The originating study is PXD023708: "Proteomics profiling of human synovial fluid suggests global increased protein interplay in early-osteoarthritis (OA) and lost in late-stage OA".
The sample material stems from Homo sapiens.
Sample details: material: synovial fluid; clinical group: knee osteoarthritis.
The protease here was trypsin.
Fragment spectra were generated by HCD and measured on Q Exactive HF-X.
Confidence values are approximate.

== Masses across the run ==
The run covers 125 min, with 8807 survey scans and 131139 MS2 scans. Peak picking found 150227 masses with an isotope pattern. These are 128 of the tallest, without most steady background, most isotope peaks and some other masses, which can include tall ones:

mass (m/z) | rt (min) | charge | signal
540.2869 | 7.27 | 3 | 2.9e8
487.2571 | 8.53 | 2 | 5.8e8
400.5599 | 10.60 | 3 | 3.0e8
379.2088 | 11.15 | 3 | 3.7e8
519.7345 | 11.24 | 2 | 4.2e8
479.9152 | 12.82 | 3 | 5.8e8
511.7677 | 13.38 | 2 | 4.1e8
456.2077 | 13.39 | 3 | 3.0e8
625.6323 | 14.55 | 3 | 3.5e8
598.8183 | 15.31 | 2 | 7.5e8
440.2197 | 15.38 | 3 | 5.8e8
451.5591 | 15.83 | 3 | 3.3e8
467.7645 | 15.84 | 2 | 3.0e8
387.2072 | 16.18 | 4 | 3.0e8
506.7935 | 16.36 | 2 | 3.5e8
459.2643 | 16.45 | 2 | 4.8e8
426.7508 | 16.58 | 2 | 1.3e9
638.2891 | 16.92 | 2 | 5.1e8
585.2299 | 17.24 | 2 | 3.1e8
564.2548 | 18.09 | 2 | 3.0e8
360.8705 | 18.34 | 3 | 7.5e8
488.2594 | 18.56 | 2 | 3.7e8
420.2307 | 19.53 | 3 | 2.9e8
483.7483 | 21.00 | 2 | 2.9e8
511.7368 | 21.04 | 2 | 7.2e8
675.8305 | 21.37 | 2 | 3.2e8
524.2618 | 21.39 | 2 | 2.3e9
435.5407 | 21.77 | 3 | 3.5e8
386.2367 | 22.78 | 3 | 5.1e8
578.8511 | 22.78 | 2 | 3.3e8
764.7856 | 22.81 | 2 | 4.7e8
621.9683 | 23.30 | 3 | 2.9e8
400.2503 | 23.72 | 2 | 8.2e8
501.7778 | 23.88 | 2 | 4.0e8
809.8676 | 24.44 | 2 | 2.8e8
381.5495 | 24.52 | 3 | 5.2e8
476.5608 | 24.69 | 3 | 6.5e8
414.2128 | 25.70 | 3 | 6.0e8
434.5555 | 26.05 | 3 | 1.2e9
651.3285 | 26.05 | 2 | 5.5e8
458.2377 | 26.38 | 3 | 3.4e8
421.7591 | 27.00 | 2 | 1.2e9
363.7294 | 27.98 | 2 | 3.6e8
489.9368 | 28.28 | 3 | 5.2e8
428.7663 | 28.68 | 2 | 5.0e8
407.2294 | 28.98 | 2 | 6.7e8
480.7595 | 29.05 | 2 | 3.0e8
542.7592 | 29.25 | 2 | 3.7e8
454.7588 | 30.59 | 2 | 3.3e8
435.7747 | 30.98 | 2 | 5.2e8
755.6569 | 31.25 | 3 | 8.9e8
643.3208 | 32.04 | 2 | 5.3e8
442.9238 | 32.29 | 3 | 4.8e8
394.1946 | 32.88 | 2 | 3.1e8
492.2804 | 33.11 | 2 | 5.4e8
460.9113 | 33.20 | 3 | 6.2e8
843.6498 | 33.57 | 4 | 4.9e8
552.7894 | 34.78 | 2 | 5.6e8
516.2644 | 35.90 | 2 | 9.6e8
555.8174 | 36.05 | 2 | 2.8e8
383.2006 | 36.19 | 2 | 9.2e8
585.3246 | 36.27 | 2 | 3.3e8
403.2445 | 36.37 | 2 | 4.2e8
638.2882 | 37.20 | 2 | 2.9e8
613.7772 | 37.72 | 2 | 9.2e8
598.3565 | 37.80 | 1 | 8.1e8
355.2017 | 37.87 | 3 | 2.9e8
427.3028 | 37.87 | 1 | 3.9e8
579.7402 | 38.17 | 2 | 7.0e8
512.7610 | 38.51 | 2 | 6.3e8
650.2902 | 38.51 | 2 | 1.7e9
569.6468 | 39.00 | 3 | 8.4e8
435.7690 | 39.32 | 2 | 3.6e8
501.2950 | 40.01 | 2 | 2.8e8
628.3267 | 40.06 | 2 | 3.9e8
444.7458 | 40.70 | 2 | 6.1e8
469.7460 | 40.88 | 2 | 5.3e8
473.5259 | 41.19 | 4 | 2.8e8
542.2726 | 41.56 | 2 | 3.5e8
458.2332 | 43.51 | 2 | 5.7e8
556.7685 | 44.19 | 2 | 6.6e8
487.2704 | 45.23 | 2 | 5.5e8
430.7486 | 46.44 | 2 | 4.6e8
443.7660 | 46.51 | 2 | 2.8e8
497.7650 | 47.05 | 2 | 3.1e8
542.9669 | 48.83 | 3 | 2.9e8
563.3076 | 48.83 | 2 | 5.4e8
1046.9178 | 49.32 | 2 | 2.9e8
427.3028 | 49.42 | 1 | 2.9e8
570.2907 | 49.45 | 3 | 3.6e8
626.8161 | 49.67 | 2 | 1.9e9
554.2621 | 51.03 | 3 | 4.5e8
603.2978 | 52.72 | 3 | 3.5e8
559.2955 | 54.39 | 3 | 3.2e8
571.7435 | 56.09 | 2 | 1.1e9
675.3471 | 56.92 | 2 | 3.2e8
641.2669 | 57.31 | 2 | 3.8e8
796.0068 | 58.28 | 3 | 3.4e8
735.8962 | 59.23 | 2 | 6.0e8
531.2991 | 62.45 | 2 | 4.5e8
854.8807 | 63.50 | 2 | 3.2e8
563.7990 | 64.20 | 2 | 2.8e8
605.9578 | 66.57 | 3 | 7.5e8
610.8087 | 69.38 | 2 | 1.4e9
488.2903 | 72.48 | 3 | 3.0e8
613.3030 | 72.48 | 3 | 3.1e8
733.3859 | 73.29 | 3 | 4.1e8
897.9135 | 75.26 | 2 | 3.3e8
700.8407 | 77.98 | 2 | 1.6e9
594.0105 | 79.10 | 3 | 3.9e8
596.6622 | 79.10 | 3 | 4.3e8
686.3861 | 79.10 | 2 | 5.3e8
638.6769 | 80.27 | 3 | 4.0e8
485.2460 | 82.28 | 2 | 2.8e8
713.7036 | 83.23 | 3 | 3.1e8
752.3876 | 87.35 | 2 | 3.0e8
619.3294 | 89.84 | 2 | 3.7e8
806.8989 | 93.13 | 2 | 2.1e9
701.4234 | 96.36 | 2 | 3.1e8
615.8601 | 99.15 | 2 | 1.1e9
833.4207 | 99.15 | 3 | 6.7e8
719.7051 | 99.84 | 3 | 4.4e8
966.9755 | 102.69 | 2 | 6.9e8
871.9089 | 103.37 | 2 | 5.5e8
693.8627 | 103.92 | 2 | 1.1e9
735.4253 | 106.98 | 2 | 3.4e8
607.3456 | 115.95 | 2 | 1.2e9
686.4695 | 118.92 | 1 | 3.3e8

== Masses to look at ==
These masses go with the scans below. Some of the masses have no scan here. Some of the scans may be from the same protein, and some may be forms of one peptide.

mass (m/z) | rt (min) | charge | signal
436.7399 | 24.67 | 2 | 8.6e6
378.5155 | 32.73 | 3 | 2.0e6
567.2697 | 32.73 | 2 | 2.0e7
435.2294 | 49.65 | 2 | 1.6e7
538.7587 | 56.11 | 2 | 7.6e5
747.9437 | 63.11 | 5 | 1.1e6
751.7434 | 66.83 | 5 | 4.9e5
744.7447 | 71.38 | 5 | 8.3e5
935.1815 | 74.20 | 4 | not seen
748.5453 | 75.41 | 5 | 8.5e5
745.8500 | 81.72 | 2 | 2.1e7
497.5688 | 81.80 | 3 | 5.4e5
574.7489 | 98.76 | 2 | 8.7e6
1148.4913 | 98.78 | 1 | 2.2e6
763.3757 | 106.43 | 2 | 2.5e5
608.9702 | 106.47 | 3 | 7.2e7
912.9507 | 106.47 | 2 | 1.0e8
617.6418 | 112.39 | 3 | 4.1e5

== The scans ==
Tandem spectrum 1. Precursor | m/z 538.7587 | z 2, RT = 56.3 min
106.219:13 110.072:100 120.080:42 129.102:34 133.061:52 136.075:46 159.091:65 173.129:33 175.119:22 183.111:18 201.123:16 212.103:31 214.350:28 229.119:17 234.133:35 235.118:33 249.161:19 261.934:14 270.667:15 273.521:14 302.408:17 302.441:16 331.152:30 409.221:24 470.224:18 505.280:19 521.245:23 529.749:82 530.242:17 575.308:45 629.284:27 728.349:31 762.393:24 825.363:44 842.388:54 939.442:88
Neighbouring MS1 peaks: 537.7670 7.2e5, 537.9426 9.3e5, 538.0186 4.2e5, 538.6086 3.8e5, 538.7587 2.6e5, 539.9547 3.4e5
Peptide: HPNVFGFCR
How sure: firm
Protein: Histidine-rich glycoprotein (HRG, P04196)
Assigned peaks:
mz,ion
110.07,H immonium
939.44,y8
529.75,prec-H2O^2+
842.39,y7
825.36,y7-NH3
120.08,F immonium
235.12,b2
212.10,PN internal
728.35,y6
331.15,b3-H2O
629.28,y5
175.12,y1
470.22,y8^2+
530.24,prec-NH3^2+

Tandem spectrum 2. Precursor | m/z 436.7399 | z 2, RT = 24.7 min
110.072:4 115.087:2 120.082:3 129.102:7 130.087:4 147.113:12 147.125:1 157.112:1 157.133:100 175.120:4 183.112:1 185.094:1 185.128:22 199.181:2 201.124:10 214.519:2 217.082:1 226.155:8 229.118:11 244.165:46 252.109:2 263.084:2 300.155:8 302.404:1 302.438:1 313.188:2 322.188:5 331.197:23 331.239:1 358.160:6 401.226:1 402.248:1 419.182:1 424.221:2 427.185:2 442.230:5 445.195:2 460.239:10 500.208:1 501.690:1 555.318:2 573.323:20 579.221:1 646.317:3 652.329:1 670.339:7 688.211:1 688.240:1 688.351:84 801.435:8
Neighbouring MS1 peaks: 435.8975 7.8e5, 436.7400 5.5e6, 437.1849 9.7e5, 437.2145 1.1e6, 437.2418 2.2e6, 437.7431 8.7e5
Peptide: ALDLESPK
How sure: firm
Protein: Histidine-rich glycoprotein (HRG, P04196)
Assigned peaks:
mz,ion
157.13,a2
688.35,y6
244.17,y2
331.20,y3
185.13,b2
573.32,y5
147.11,y1
229.12,LD internal
201.12,LD-CO internal
460.24,y4
300.16,b3
801.44,y7
226.16,y2-H2O
129.10,y1-H2O
670.34,y6-H2O
358.16,DLE internal
442.23,y4-H2O
130.09,y1-NH3
313.19,y3-H2O
445.20,DLES internal
555.32,y5-H2O
217.08,ES internal
185.09,SP internal

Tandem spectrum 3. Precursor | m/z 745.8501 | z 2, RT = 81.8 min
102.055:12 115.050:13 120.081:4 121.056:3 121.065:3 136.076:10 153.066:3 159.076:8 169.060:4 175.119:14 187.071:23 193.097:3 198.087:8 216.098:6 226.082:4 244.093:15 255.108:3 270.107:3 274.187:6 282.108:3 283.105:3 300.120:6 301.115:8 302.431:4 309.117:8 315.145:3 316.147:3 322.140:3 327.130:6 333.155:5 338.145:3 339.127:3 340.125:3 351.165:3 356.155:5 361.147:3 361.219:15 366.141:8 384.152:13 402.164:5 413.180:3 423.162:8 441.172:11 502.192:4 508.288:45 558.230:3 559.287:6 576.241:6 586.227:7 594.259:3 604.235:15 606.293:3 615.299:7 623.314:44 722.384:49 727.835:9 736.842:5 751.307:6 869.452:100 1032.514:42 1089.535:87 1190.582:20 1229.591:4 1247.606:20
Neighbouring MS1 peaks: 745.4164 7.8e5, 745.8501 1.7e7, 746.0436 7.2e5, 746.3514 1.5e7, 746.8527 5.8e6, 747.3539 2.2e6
Peptide: GGEGTGYFVDFSVR
How sure: firm
Protein: Histidine-rich glycoprotein (HRG, P04196)
Assigned peaks:
mz,ion
869.45,y7
1089.54,y9
722.38,y6
508.29,y4
623.31,y5
1032.51,y8
187.07,GE internal
1247.61,y11
1190.58,y10
244.09,b3
604.24,b7-H2O
361.22,y3
175.12,y1
384.15,b5-H2O
115.05,b2
102.06,E immonium
441.17,b6-H2O
136.08,Y immonium
301.12,b4
159.08,GT internal
615.30,y11-H2O^2+
751.31,b8-H2O
216.10,a3
274.19,y2
736.84,prec-H2O^2+
402.16,b5
1229.59,y11-H2O
169.06,GE-H2O internal
120.08,F immonium
226.08,b3-H2O
322.14,TGY internal
283.11,b4-H2O
606.29,y5-NH3

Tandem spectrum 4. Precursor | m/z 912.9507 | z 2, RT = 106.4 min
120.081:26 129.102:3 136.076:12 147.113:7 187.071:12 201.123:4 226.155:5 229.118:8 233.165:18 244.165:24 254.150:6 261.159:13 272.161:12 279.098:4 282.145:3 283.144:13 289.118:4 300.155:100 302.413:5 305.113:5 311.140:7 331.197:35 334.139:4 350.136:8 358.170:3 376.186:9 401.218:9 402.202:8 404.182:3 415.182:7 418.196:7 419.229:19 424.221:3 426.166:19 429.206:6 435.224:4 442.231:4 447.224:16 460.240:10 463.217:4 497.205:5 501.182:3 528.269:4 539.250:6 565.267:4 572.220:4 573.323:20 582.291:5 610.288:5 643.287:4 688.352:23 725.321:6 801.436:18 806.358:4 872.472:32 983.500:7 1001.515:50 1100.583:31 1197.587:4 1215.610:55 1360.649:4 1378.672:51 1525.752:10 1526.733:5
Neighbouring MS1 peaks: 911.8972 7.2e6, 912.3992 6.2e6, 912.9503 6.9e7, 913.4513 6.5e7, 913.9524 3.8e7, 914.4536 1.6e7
Relative to scan 2, the neutral mass is about 952.42 Da heavier. Shared peaks include scan 2's y1, y2, y3, y4, y5, y6 and y7.
Peptide: ADLFYDVEALDLESPK
How sure: firm
Protein: Histidine-rich glycoprotein (HRG, P04196)
Assigned peaks:
mz,ion
300.16,b3
1215.61,y11
1378.67,y12
1001.52,y9
331.20,y3
872.47,y8
1100.58,y10
120.08,F immonium
244.17,y2
688.35,y6
573.32,y5
419.23,a4
426.17,FYD internal
801.44,y7
233.17,LF-CO internal
447.22,b4
283.14,FY-CO internal
261.16,LF internal
272.16,a3
187.07,b2
136.08,Y immonium
1525.75,y13
460.24,y4
376.19,DLF internal
229.12,DL internal
415.18,DVEA internal
311.14,FY internal
147.11,y1
983.50,y9-H2O
539.25,DLFY internal
725.32,b6
610.29,b5
226.16,y2-H2O
582.29,a5
442.23,y4-H2O
201.12,DL-CO internal
279.10,YD internal
129.10,y1-H2O
424.22,LFY internal
282.15,b3-H2O

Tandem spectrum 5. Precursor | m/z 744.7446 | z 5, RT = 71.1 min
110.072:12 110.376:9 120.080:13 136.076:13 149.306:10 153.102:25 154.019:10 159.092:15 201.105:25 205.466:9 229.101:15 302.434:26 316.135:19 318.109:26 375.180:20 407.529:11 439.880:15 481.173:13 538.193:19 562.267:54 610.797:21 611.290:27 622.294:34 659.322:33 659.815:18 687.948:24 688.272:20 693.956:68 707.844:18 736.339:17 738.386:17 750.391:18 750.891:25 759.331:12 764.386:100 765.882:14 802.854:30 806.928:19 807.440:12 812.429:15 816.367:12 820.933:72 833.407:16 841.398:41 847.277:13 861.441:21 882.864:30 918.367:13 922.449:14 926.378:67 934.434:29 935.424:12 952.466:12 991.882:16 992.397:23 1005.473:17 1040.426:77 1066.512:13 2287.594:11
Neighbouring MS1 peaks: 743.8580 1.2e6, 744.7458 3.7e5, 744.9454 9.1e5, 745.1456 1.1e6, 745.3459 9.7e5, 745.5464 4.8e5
Peptide: DHSHGPPLPQGPPPLLPMSC(+57.02)SSC(+57.02)QHATFGTN(-17.03)GAQR
How sure: tentative
Other candidates: DHSHGPPLPQGPPPLLPMSC(+57.02)SSC(+57.02)QHATFGTNGAQ(-17.03)R (speculative)
The site of the modification is ambiguous.
Protein: Histidine-rich glycoprotein (HRG, P04196), if the peptide is right
Assigned peaks (first sequence):
mz,ion
764.39,b15^2+
1040.43,y19^2+
820.93,b16^2+
693.96,y19^3+
926.38,y17^2+
562.27,b11^2+
841.40,b8
659.32,b13^2+
802.85,y15^2+
882.86,y16^2+
934.43,y9
611.29,y6-H2O
201.11,PM-CO internal
610.80,b12^2+
375.18,b11^3+
316.14,b6^2+
707.84,b14^2+
1005.47,y10
991.88,y18^2+
833.41,y8
229.10,PM internal
812.43,b16-NH3^2+
439.88,b13^3+
1066.51,b10
120.08,F immonium
759.33,y14^2+
816.37,y8-NH3
110.07,H immonium
407.53,b12^3+

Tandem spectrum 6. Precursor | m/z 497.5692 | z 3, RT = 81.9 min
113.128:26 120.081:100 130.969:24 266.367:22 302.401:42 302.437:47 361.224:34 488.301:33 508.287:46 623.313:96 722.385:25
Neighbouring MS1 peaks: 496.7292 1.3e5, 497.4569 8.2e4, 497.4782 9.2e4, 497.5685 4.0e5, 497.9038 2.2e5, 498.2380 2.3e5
Same neutral mass as scan 3, in a different charge state and at about the same time. Shared peaks include scan 3's y3, y4, y5 and y6.
Peptide: GGEGTGYFVDFSVR
How sure: good
Protein: Histidine-rich glycoprotein (HRG, P04196)
Assigned peaks:
mz,ion
120.08,F immonium
623.31,y5
508.29,y4
361.22,y3
722.39,y6

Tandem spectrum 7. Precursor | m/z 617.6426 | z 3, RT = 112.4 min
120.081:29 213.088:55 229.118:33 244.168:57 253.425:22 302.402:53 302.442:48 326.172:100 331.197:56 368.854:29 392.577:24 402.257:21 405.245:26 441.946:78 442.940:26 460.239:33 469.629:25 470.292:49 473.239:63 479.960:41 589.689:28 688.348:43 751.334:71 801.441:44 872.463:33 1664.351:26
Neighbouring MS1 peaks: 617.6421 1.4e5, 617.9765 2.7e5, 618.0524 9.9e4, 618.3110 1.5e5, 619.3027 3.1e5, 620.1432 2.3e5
Against scan 4, this peptide measures about 26.02 Da heavier. The peaks in common include that scan's y2, y3, y4, y6, y7 and y8. Moved by the same mass: scan 4's b2 to 213.09, b3 to 326.17, b4 to 473.24, b6 to 751.33.
Peptide: (+26.02)-ADLFYDVEALDLESPK
How sure: good
Protein: Histidine-rich glycoprotein (HRG, P04196)
Assigned peaks:
mz,ion
326.17,b3
751.33,b6
473.24,b4
244.17,y2
331.20,y3
213.09,b2
801.44,y7
688.35,y6
229.12,DL internal
460.24,y4
872.46,y8
120.08,F immonium

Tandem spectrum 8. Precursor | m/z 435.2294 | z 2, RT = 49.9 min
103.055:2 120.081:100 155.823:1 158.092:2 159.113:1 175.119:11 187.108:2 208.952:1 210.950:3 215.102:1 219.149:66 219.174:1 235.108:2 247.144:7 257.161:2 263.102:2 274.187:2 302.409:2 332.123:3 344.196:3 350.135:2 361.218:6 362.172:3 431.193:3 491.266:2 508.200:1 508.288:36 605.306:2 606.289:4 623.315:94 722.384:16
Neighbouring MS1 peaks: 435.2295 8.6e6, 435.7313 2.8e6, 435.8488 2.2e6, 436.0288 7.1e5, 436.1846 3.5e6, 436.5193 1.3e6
Relative to scan 3, this peptide measures about 621.24 Da lighter. Recurring here: that scan's y1, y2, y3, y4, y5 and y6.
Peptide: FVDFSVR
How sure: firm
Protein: Histidine-rich glycoprotein (HRG, P04196)
Assigned peaks:
mz,ion
120.08,F immonium
623.32,y5
219.15,a2
508.29,y4
722.38,y6
175.12,y1
247.14,b2
361.22,y3
606.29,y5-NH3
362.17,b3
332.12,DFS-H2O internal
344.20,y3-NH3
257.16,y2-NH3
605.31,y5-H2O
158.09,y1-NH3
187.11,SV internal
235.11,FS internal
350.14,DFS internal
274.19,y2
263.10,DF internal
491.27,y4-NH3
159.11,SV-CO internal
215.10,VD internal

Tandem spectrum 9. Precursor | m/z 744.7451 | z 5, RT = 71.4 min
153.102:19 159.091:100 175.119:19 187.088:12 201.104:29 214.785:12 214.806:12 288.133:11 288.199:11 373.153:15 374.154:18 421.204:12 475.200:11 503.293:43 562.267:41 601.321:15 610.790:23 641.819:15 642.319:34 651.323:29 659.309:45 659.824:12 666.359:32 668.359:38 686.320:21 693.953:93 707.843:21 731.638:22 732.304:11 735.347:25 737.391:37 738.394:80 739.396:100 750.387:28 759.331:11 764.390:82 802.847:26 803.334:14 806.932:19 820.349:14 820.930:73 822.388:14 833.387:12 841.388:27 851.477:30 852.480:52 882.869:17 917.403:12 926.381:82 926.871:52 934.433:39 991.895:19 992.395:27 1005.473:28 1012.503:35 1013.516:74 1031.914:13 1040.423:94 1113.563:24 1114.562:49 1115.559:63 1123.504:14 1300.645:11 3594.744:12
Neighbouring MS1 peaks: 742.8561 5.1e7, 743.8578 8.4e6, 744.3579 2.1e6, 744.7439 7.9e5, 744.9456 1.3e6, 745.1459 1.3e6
Peptide: DHSHGPPLPQGPPPLLPMSC(+57.02)SSC(+57.02)QHATFGTN(-17.03)GAQR
How sure: tentative
Other candidates: DHSHGPPLPQGPPPLLPMSC(+57.02)SSC(+57.02)QHATFGTNGAQ(-17.03)R (speculative)
The site of the modification is ambiguous.
Protein: Histidine-rich glycoprotein (HRG, P04196), if the peptide is right
Assigned peaks (first sequence):
mz,ion
1040.42,y19^2+
693.95,y19^3+
926.38,y17^2+
764.39,b15^2+
820.93,b16^2+
659.31,b13^2+
562.27,b11^2+
934.43,y9
1005.47,y10
841.39,b8
992.40,y18^2+ isotope
802.85,y15^2+
610.79,b12^2+
731.64,y20^3+
686.32,y7
707.84,b14^2+
175.12,y1
991.90,y18^2+
882.87,y16^2+
1031.91,y19-NH3^2+
917.40,y9-NH3
833.39,y8
421.20,b8^2+
759.33,y14^2+

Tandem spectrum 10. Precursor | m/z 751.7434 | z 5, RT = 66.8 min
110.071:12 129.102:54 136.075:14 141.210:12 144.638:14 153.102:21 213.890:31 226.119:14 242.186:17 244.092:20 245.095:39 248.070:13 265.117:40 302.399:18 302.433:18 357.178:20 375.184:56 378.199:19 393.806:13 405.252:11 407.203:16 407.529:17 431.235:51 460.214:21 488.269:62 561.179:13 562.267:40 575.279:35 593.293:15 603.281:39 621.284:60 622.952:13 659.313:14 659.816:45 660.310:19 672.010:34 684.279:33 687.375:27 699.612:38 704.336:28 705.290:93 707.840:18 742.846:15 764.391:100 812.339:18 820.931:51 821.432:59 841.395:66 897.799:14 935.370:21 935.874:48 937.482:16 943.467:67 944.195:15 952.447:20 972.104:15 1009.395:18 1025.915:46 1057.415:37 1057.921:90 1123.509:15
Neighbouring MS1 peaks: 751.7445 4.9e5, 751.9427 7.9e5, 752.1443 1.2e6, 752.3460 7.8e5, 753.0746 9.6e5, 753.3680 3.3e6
Peptide: DHSHGPPLPQGPPPLLPM(+15.99)SC(+57.02)SSC(+57.02)Q(+0.98)HATFGTN(+0.98)GAQR
How sure: fair
Protein: Histidine-rich glycoprotein (HRG, P04196), if the peptide is right
Assigned peaks:
mz,ion
764.39,b15^2+
1057.92,y19^2+
841.40,b8
821.43,b16^2+ isotope
375.18,b11^3+
820.93,b16^2+
431.24,y4
935.87,y17^2+
1025.92,y19-CH4SO^2+
562.27,b11^2+
704.34,y7
952.45,y9
244.09,N(+0.98)GA internal
812.34,y15^2+
707.84,b14^2+
1009.40,y18^2+
407.53,b12^3+
1123.51,b11
972.10,y27^3+
659.31,b13^2+
110.07,H immonium
405.25,PPLP internal

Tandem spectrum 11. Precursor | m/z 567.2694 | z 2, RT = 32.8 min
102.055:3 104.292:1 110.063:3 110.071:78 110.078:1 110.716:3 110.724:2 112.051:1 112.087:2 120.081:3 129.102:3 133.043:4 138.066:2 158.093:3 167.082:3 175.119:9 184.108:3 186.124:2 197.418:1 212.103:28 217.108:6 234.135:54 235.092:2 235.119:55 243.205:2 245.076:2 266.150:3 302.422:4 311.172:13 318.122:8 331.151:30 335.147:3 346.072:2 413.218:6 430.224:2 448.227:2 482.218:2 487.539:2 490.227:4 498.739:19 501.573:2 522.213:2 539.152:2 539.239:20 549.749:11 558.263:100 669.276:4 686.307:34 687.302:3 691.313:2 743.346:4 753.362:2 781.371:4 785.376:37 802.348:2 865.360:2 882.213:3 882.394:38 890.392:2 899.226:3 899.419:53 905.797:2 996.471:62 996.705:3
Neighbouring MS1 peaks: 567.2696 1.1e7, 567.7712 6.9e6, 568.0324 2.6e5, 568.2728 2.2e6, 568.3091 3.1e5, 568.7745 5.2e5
Against scan 1, the neutral mass is about 57.02 Da heavier. Shared peaks include scan 1's b2 and y1. Moved by the same mass, divided by the ion's charge: that scan's y5 to 686.31, y6 to 785.38, y7 to 899.42, y8 to 996.47, y8^2+ to 498.74.
Peptide: HPNVFGFC(+57.02)R
How sure: firm
Protein: Histidine-rich glycoprotein (HRG, P04196)
Assigned peaks:
mz,ion
558.26,prec-H2O^2+
110.07,H immonium
996.47,y8
235.12,b2
899.42,y7
882.39,y7-NH3
785.38,y6
686.31,y5
331.15,b3-H2O
212.10,PN internal
539.24,y4
498.74,y8^2+
311.17,PNV internal
175.12,y1
318.12,y2-NH3
217.11,b2-H2O
490.23,y8-NH3^2+
781.37,b7-H2O
133.04,C(cam) immonium
669.28,y5-NH3
120.08,F immonium
158.09,y1-NH3
184.11,PN-CO internal
335.15,y2
482.22,y3
112.09,R-NH3 immonium
430.22,b4-H2O
448.23,b4
522.21,y4-NH3

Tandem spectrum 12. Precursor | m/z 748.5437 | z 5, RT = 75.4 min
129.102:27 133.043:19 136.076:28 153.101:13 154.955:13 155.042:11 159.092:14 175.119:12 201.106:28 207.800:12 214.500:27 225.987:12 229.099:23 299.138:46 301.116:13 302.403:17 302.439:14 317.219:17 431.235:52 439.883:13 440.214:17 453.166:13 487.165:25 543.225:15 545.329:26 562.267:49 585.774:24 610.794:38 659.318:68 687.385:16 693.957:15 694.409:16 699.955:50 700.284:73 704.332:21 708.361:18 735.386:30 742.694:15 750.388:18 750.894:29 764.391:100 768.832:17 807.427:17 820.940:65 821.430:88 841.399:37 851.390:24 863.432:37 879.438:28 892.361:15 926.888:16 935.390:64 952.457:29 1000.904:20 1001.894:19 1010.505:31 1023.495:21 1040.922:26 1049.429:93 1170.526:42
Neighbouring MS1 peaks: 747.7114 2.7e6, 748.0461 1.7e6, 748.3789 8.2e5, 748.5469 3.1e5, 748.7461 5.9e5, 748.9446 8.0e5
Peptide: DHSHGPPLPQGPPPLLPMSC(+57.02)SSC(+57.02)QHATFGTN(+0.98)GAQR via the M+1 peak
How sure: fair
Other candidates: DHSHGPPLPQGPPPLLPMSC(+57.02)SSC(+57.02)Q(+0.98)HATFGTN(+0.98)GAQR (speculative)
The extra dalton could be deamidation or an isotope peak.
Protein: Histidine-rich glycoprotein (HRG, P04196), if the peptide is right
Assigned peaks (first sequence):
mz,ion
764.39,b15^2+
1049.43,y19^2+
700.28,y19^3+ isotope
659.32,b13^2+
820.94,b16^2+
935.39,y17^2+
431.24,y4
699.96,y19^3+
562.27,b11^2+
610.79,b12^2+
841.40,b8
952.46,y9
201.11,PM-CO internal
1040.92,y19-NH3^2+
851.39,y8
229.10,PM internal
1023.50,y10
704.33,y7
1000.90,y18^2+
133.04,C(cam) immonium
440.21,b13^3+ isotope
439.88,b13^3+
175.12,y1

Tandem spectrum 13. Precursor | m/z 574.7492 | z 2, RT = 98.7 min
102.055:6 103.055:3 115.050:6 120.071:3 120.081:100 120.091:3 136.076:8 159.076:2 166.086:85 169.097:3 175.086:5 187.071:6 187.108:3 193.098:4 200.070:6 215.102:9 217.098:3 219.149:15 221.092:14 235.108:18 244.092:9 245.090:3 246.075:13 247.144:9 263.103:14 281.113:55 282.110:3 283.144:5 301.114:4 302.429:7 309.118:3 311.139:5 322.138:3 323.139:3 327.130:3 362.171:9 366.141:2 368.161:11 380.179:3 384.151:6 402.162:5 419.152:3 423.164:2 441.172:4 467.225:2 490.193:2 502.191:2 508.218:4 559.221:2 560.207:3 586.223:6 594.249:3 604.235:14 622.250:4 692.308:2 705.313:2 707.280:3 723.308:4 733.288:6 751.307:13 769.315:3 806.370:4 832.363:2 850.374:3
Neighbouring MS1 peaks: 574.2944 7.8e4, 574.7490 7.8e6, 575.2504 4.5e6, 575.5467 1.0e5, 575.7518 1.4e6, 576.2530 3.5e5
Against scan 3, the neutral mass is about 342.20 Da lighter. Shared peaks include scan 3's b2, b3, b4 and b5. Moved by the same mass: that scan's y4 to 166.09 (y1 here), y5 to 281.11 (y2 here), y6 to 380.18 (y3 here).
Peptide: GGEGTGYFVDF
How sure: firm
Protein: Histidine-rich glycoprotein (HRG, P04196)
Assigned peaks:
mz,ion
120.08,F immonium
166.09,y1
281.11,y2
219.15,FV-CO internal
221.09,GY internal
604.24,b7-H2O
263.10,y2-H2O
751.31,b8-H2O
368.16,GYF internal
362.17,y3-H2O
215.10,VD internal
247.14,FV internal
244.09,b3
136.08,Y immonium
384.15,b5-H2O
115.05,b2
187.07,GE internal
102.06,E immonium
311.14,YF internal
283.14,YF-CO internal
402.16,b5
441.17,b6-H2O
193.10,GY-CO internal
622.25,b7
301.11,b4
850.37,b9-H2O
187.11,VD-CO internal
594.25,a7
322.14,TGY internal
769.32,b8
380.18,y3
159.08,GT internal
467.23,GYFV internal

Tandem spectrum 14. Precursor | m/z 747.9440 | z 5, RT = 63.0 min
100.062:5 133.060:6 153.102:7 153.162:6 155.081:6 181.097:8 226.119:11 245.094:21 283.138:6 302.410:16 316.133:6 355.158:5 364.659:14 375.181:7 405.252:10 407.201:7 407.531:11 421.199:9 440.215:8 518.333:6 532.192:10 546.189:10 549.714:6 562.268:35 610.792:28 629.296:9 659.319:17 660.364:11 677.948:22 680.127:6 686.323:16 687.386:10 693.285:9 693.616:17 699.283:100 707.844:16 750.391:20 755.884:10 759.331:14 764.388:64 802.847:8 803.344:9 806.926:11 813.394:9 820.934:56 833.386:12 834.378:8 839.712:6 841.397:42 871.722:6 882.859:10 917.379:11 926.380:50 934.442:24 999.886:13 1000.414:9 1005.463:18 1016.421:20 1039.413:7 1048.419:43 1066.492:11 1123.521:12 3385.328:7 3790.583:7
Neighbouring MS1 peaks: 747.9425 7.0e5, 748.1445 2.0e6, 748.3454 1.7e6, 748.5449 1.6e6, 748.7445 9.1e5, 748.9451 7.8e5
Peptide: DHSHGPPLPQGPPPLLPM(+15.99)SC(+57.02)SSC(+57.02)QHATFGTN(-17.03)GAQR
How sure: tentative
Other candidates: DHSHGPPLPQGPPPLLPM(+15.99)SC(+57.02)SSC(+57.02)QHATFGTNGAQ(-17.03)R (speculative)
The site of the modification is ambiguous.
Protein: Histidine-rich glycoprotein (HRG, P04196), if the peptide is right
Assigned peaks (first sequence):
mz,ion
699.28,y19^3+
764.39,b15^2+
820.93,b16^2+
926.38,y17^2+
1048.42,y19^2+
841.40,b8
562.27,b11^2+
610.79,b12^2+
934.44,y9
245.09,PM(+15.99) internal
1016.42,y19-CH4SO^2+
1005.46,y10
659.32,b13^2+
707.84,b14^2+
686.32,y7
364.66,b7^2+
759.33,y14^2+
999.89,y18^2+
1123.52,b11
833.39,y8
407.53,b12^3+
917.38,y17-H2O^2+
226.12,PQ internal
1066.49,b10
882.86,y16^2+
755.88,b15-NH3^2+
405.25,PPLP internal
813.39,a8
421.20,b8^2+
803.34,y15^2+ isotope
629.30,y6
802.85,y15^2+
375.18,b11^3+
1039.41,y19-H2O^2+
871.72,y24^3+
518.33,PPPLL internal
316.13,b6^2+
155.08,GP internal
283.14,PQG internal

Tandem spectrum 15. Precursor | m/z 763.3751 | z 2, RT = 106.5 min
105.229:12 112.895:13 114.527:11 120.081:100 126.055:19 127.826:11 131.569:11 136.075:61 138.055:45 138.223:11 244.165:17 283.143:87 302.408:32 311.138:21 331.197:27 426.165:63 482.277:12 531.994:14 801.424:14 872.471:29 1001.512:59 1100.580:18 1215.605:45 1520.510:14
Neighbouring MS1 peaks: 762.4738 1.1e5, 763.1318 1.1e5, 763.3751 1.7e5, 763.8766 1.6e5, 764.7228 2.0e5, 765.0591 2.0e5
Compared with scan 4, this peptide measures about 299.15 Da lighter. Recurring here: that scan's y2, y3, y8, y9, y10 and y11. Moved by the same mass: scan 4's b5 to 311.14 (b2 here), b6 to 426.17 (b3 here).
Peptide: FYDVEALDLESPK
How sure: firm
Protein: Histidine-rich glycoprotein (HRG, P04196)
Assigned peaks:
mz,ion
120.08,F immonium
283.14,a2
426.17,b3
136.08,Y immonium
1001.51,y9
1215.61,y11
872.47,y8
331.20,y3
311.14,b2
1100.58,y10
244.17,y2

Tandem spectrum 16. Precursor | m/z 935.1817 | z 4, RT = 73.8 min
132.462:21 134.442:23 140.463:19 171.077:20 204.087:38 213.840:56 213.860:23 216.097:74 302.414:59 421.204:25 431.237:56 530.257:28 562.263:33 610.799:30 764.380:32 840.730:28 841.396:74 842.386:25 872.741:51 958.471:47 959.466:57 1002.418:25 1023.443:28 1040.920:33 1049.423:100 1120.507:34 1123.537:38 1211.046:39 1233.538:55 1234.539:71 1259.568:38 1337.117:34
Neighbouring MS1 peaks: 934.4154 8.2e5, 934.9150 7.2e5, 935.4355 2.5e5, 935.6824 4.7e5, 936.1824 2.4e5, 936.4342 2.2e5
Peptide: DHSHGPPLPQGPPPLLPMSC(+57.02)SSC(+57.02)QHATFGTN(+0.98)GAQR
How sure: tentative
Protein: Histidine-rich glycoprotein (HRG, P04196), if the peptide is right
Assigned peaks:
mz,ion
1049.42,y19^2+
841.40,b8
431.24,y4
1211.05,y22^2+
1123.54,b11
1259.57,y23^2+
1040.92,y19-NH3^2+
562.26,b11^2+
764.38,b15^2+
610.80,b12^2+
421.20,b8^2+

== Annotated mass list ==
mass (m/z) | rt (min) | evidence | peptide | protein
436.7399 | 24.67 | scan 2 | ALDLESPK | HRG
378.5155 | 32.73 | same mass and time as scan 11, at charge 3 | HPNVFGFC(+57.02)R | HRG
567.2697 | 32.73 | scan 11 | HPNVFGFC(+57.02)R | HRG
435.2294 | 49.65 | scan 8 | FVDFSVR | HRG
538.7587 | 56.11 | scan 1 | HPNVFGFCR | HRG
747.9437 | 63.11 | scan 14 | DHSHGPPLPQGPPPLLPM(+15.99)SC(+57.02)SSC(+57.02)QHATFGTN(-17.03)GAQR (only a guess) | HRG, if the peptide is right
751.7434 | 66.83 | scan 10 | DHSHGPPLPQGPPPLLPM(+15.99)SC(+57.02)SSC(+57.02)Q(+0.98)HATFGTN(+0.98)GAQR (uncertain) | HRG, if the peptide is right
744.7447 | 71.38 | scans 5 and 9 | DHSHGPPLPQGPPPLLPMSC(+57.02)SSC(+57.02)QHATFGTN(-17.03)GAQR (uncertain) | HRG, if the peptide is right
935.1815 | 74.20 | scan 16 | DHSHGPPLPQGPPPLLPMSC(+57.02)SSC(+57.02)QHATFGTN(+0.98)GAQR (uncertain) | HRG, if the peptide is right
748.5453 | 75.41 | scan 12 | DHSHGPPLPQGPPPLLPMSC(+57.02)SSC(+57.02)QHATFGTN(+0.98)GAQR via the M+1 peak (uncertain) | HRG, if the peptide is right
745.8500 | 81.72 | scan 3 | GGEGTGYFVDFSVR | HRG
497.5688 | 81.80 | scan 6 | GGEGTGYFVDFSVR | HRG
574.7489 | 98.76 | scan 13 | GGEGTGYFVDF | HRG
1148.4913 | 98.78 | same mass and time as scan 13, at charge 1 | GGEGTGYFVDF | HRG
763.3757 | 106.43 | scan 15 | FYDVEALDLESPK | HRG
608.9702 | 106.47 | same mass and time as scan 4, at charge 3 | ADLFYDVEALDLESPK | HRG
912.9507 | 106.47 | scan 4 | ADLFYDVEALDLESPK | HRG
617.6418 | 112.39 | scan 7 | (+26.02)-ADLFYDVEALDLESPK | HRG

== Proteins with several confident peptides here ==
- Scans 1, 2, 3, 4, 6, 7, 8, 11, 13 and 15: 7 peptides of Histidine-rich glycoprotein (HRG, P04196). These scans cover residues 188-201 and 211-235 of its 525 residues. Scans 5, 9, 10, 12, 14 and 16 may belong here too.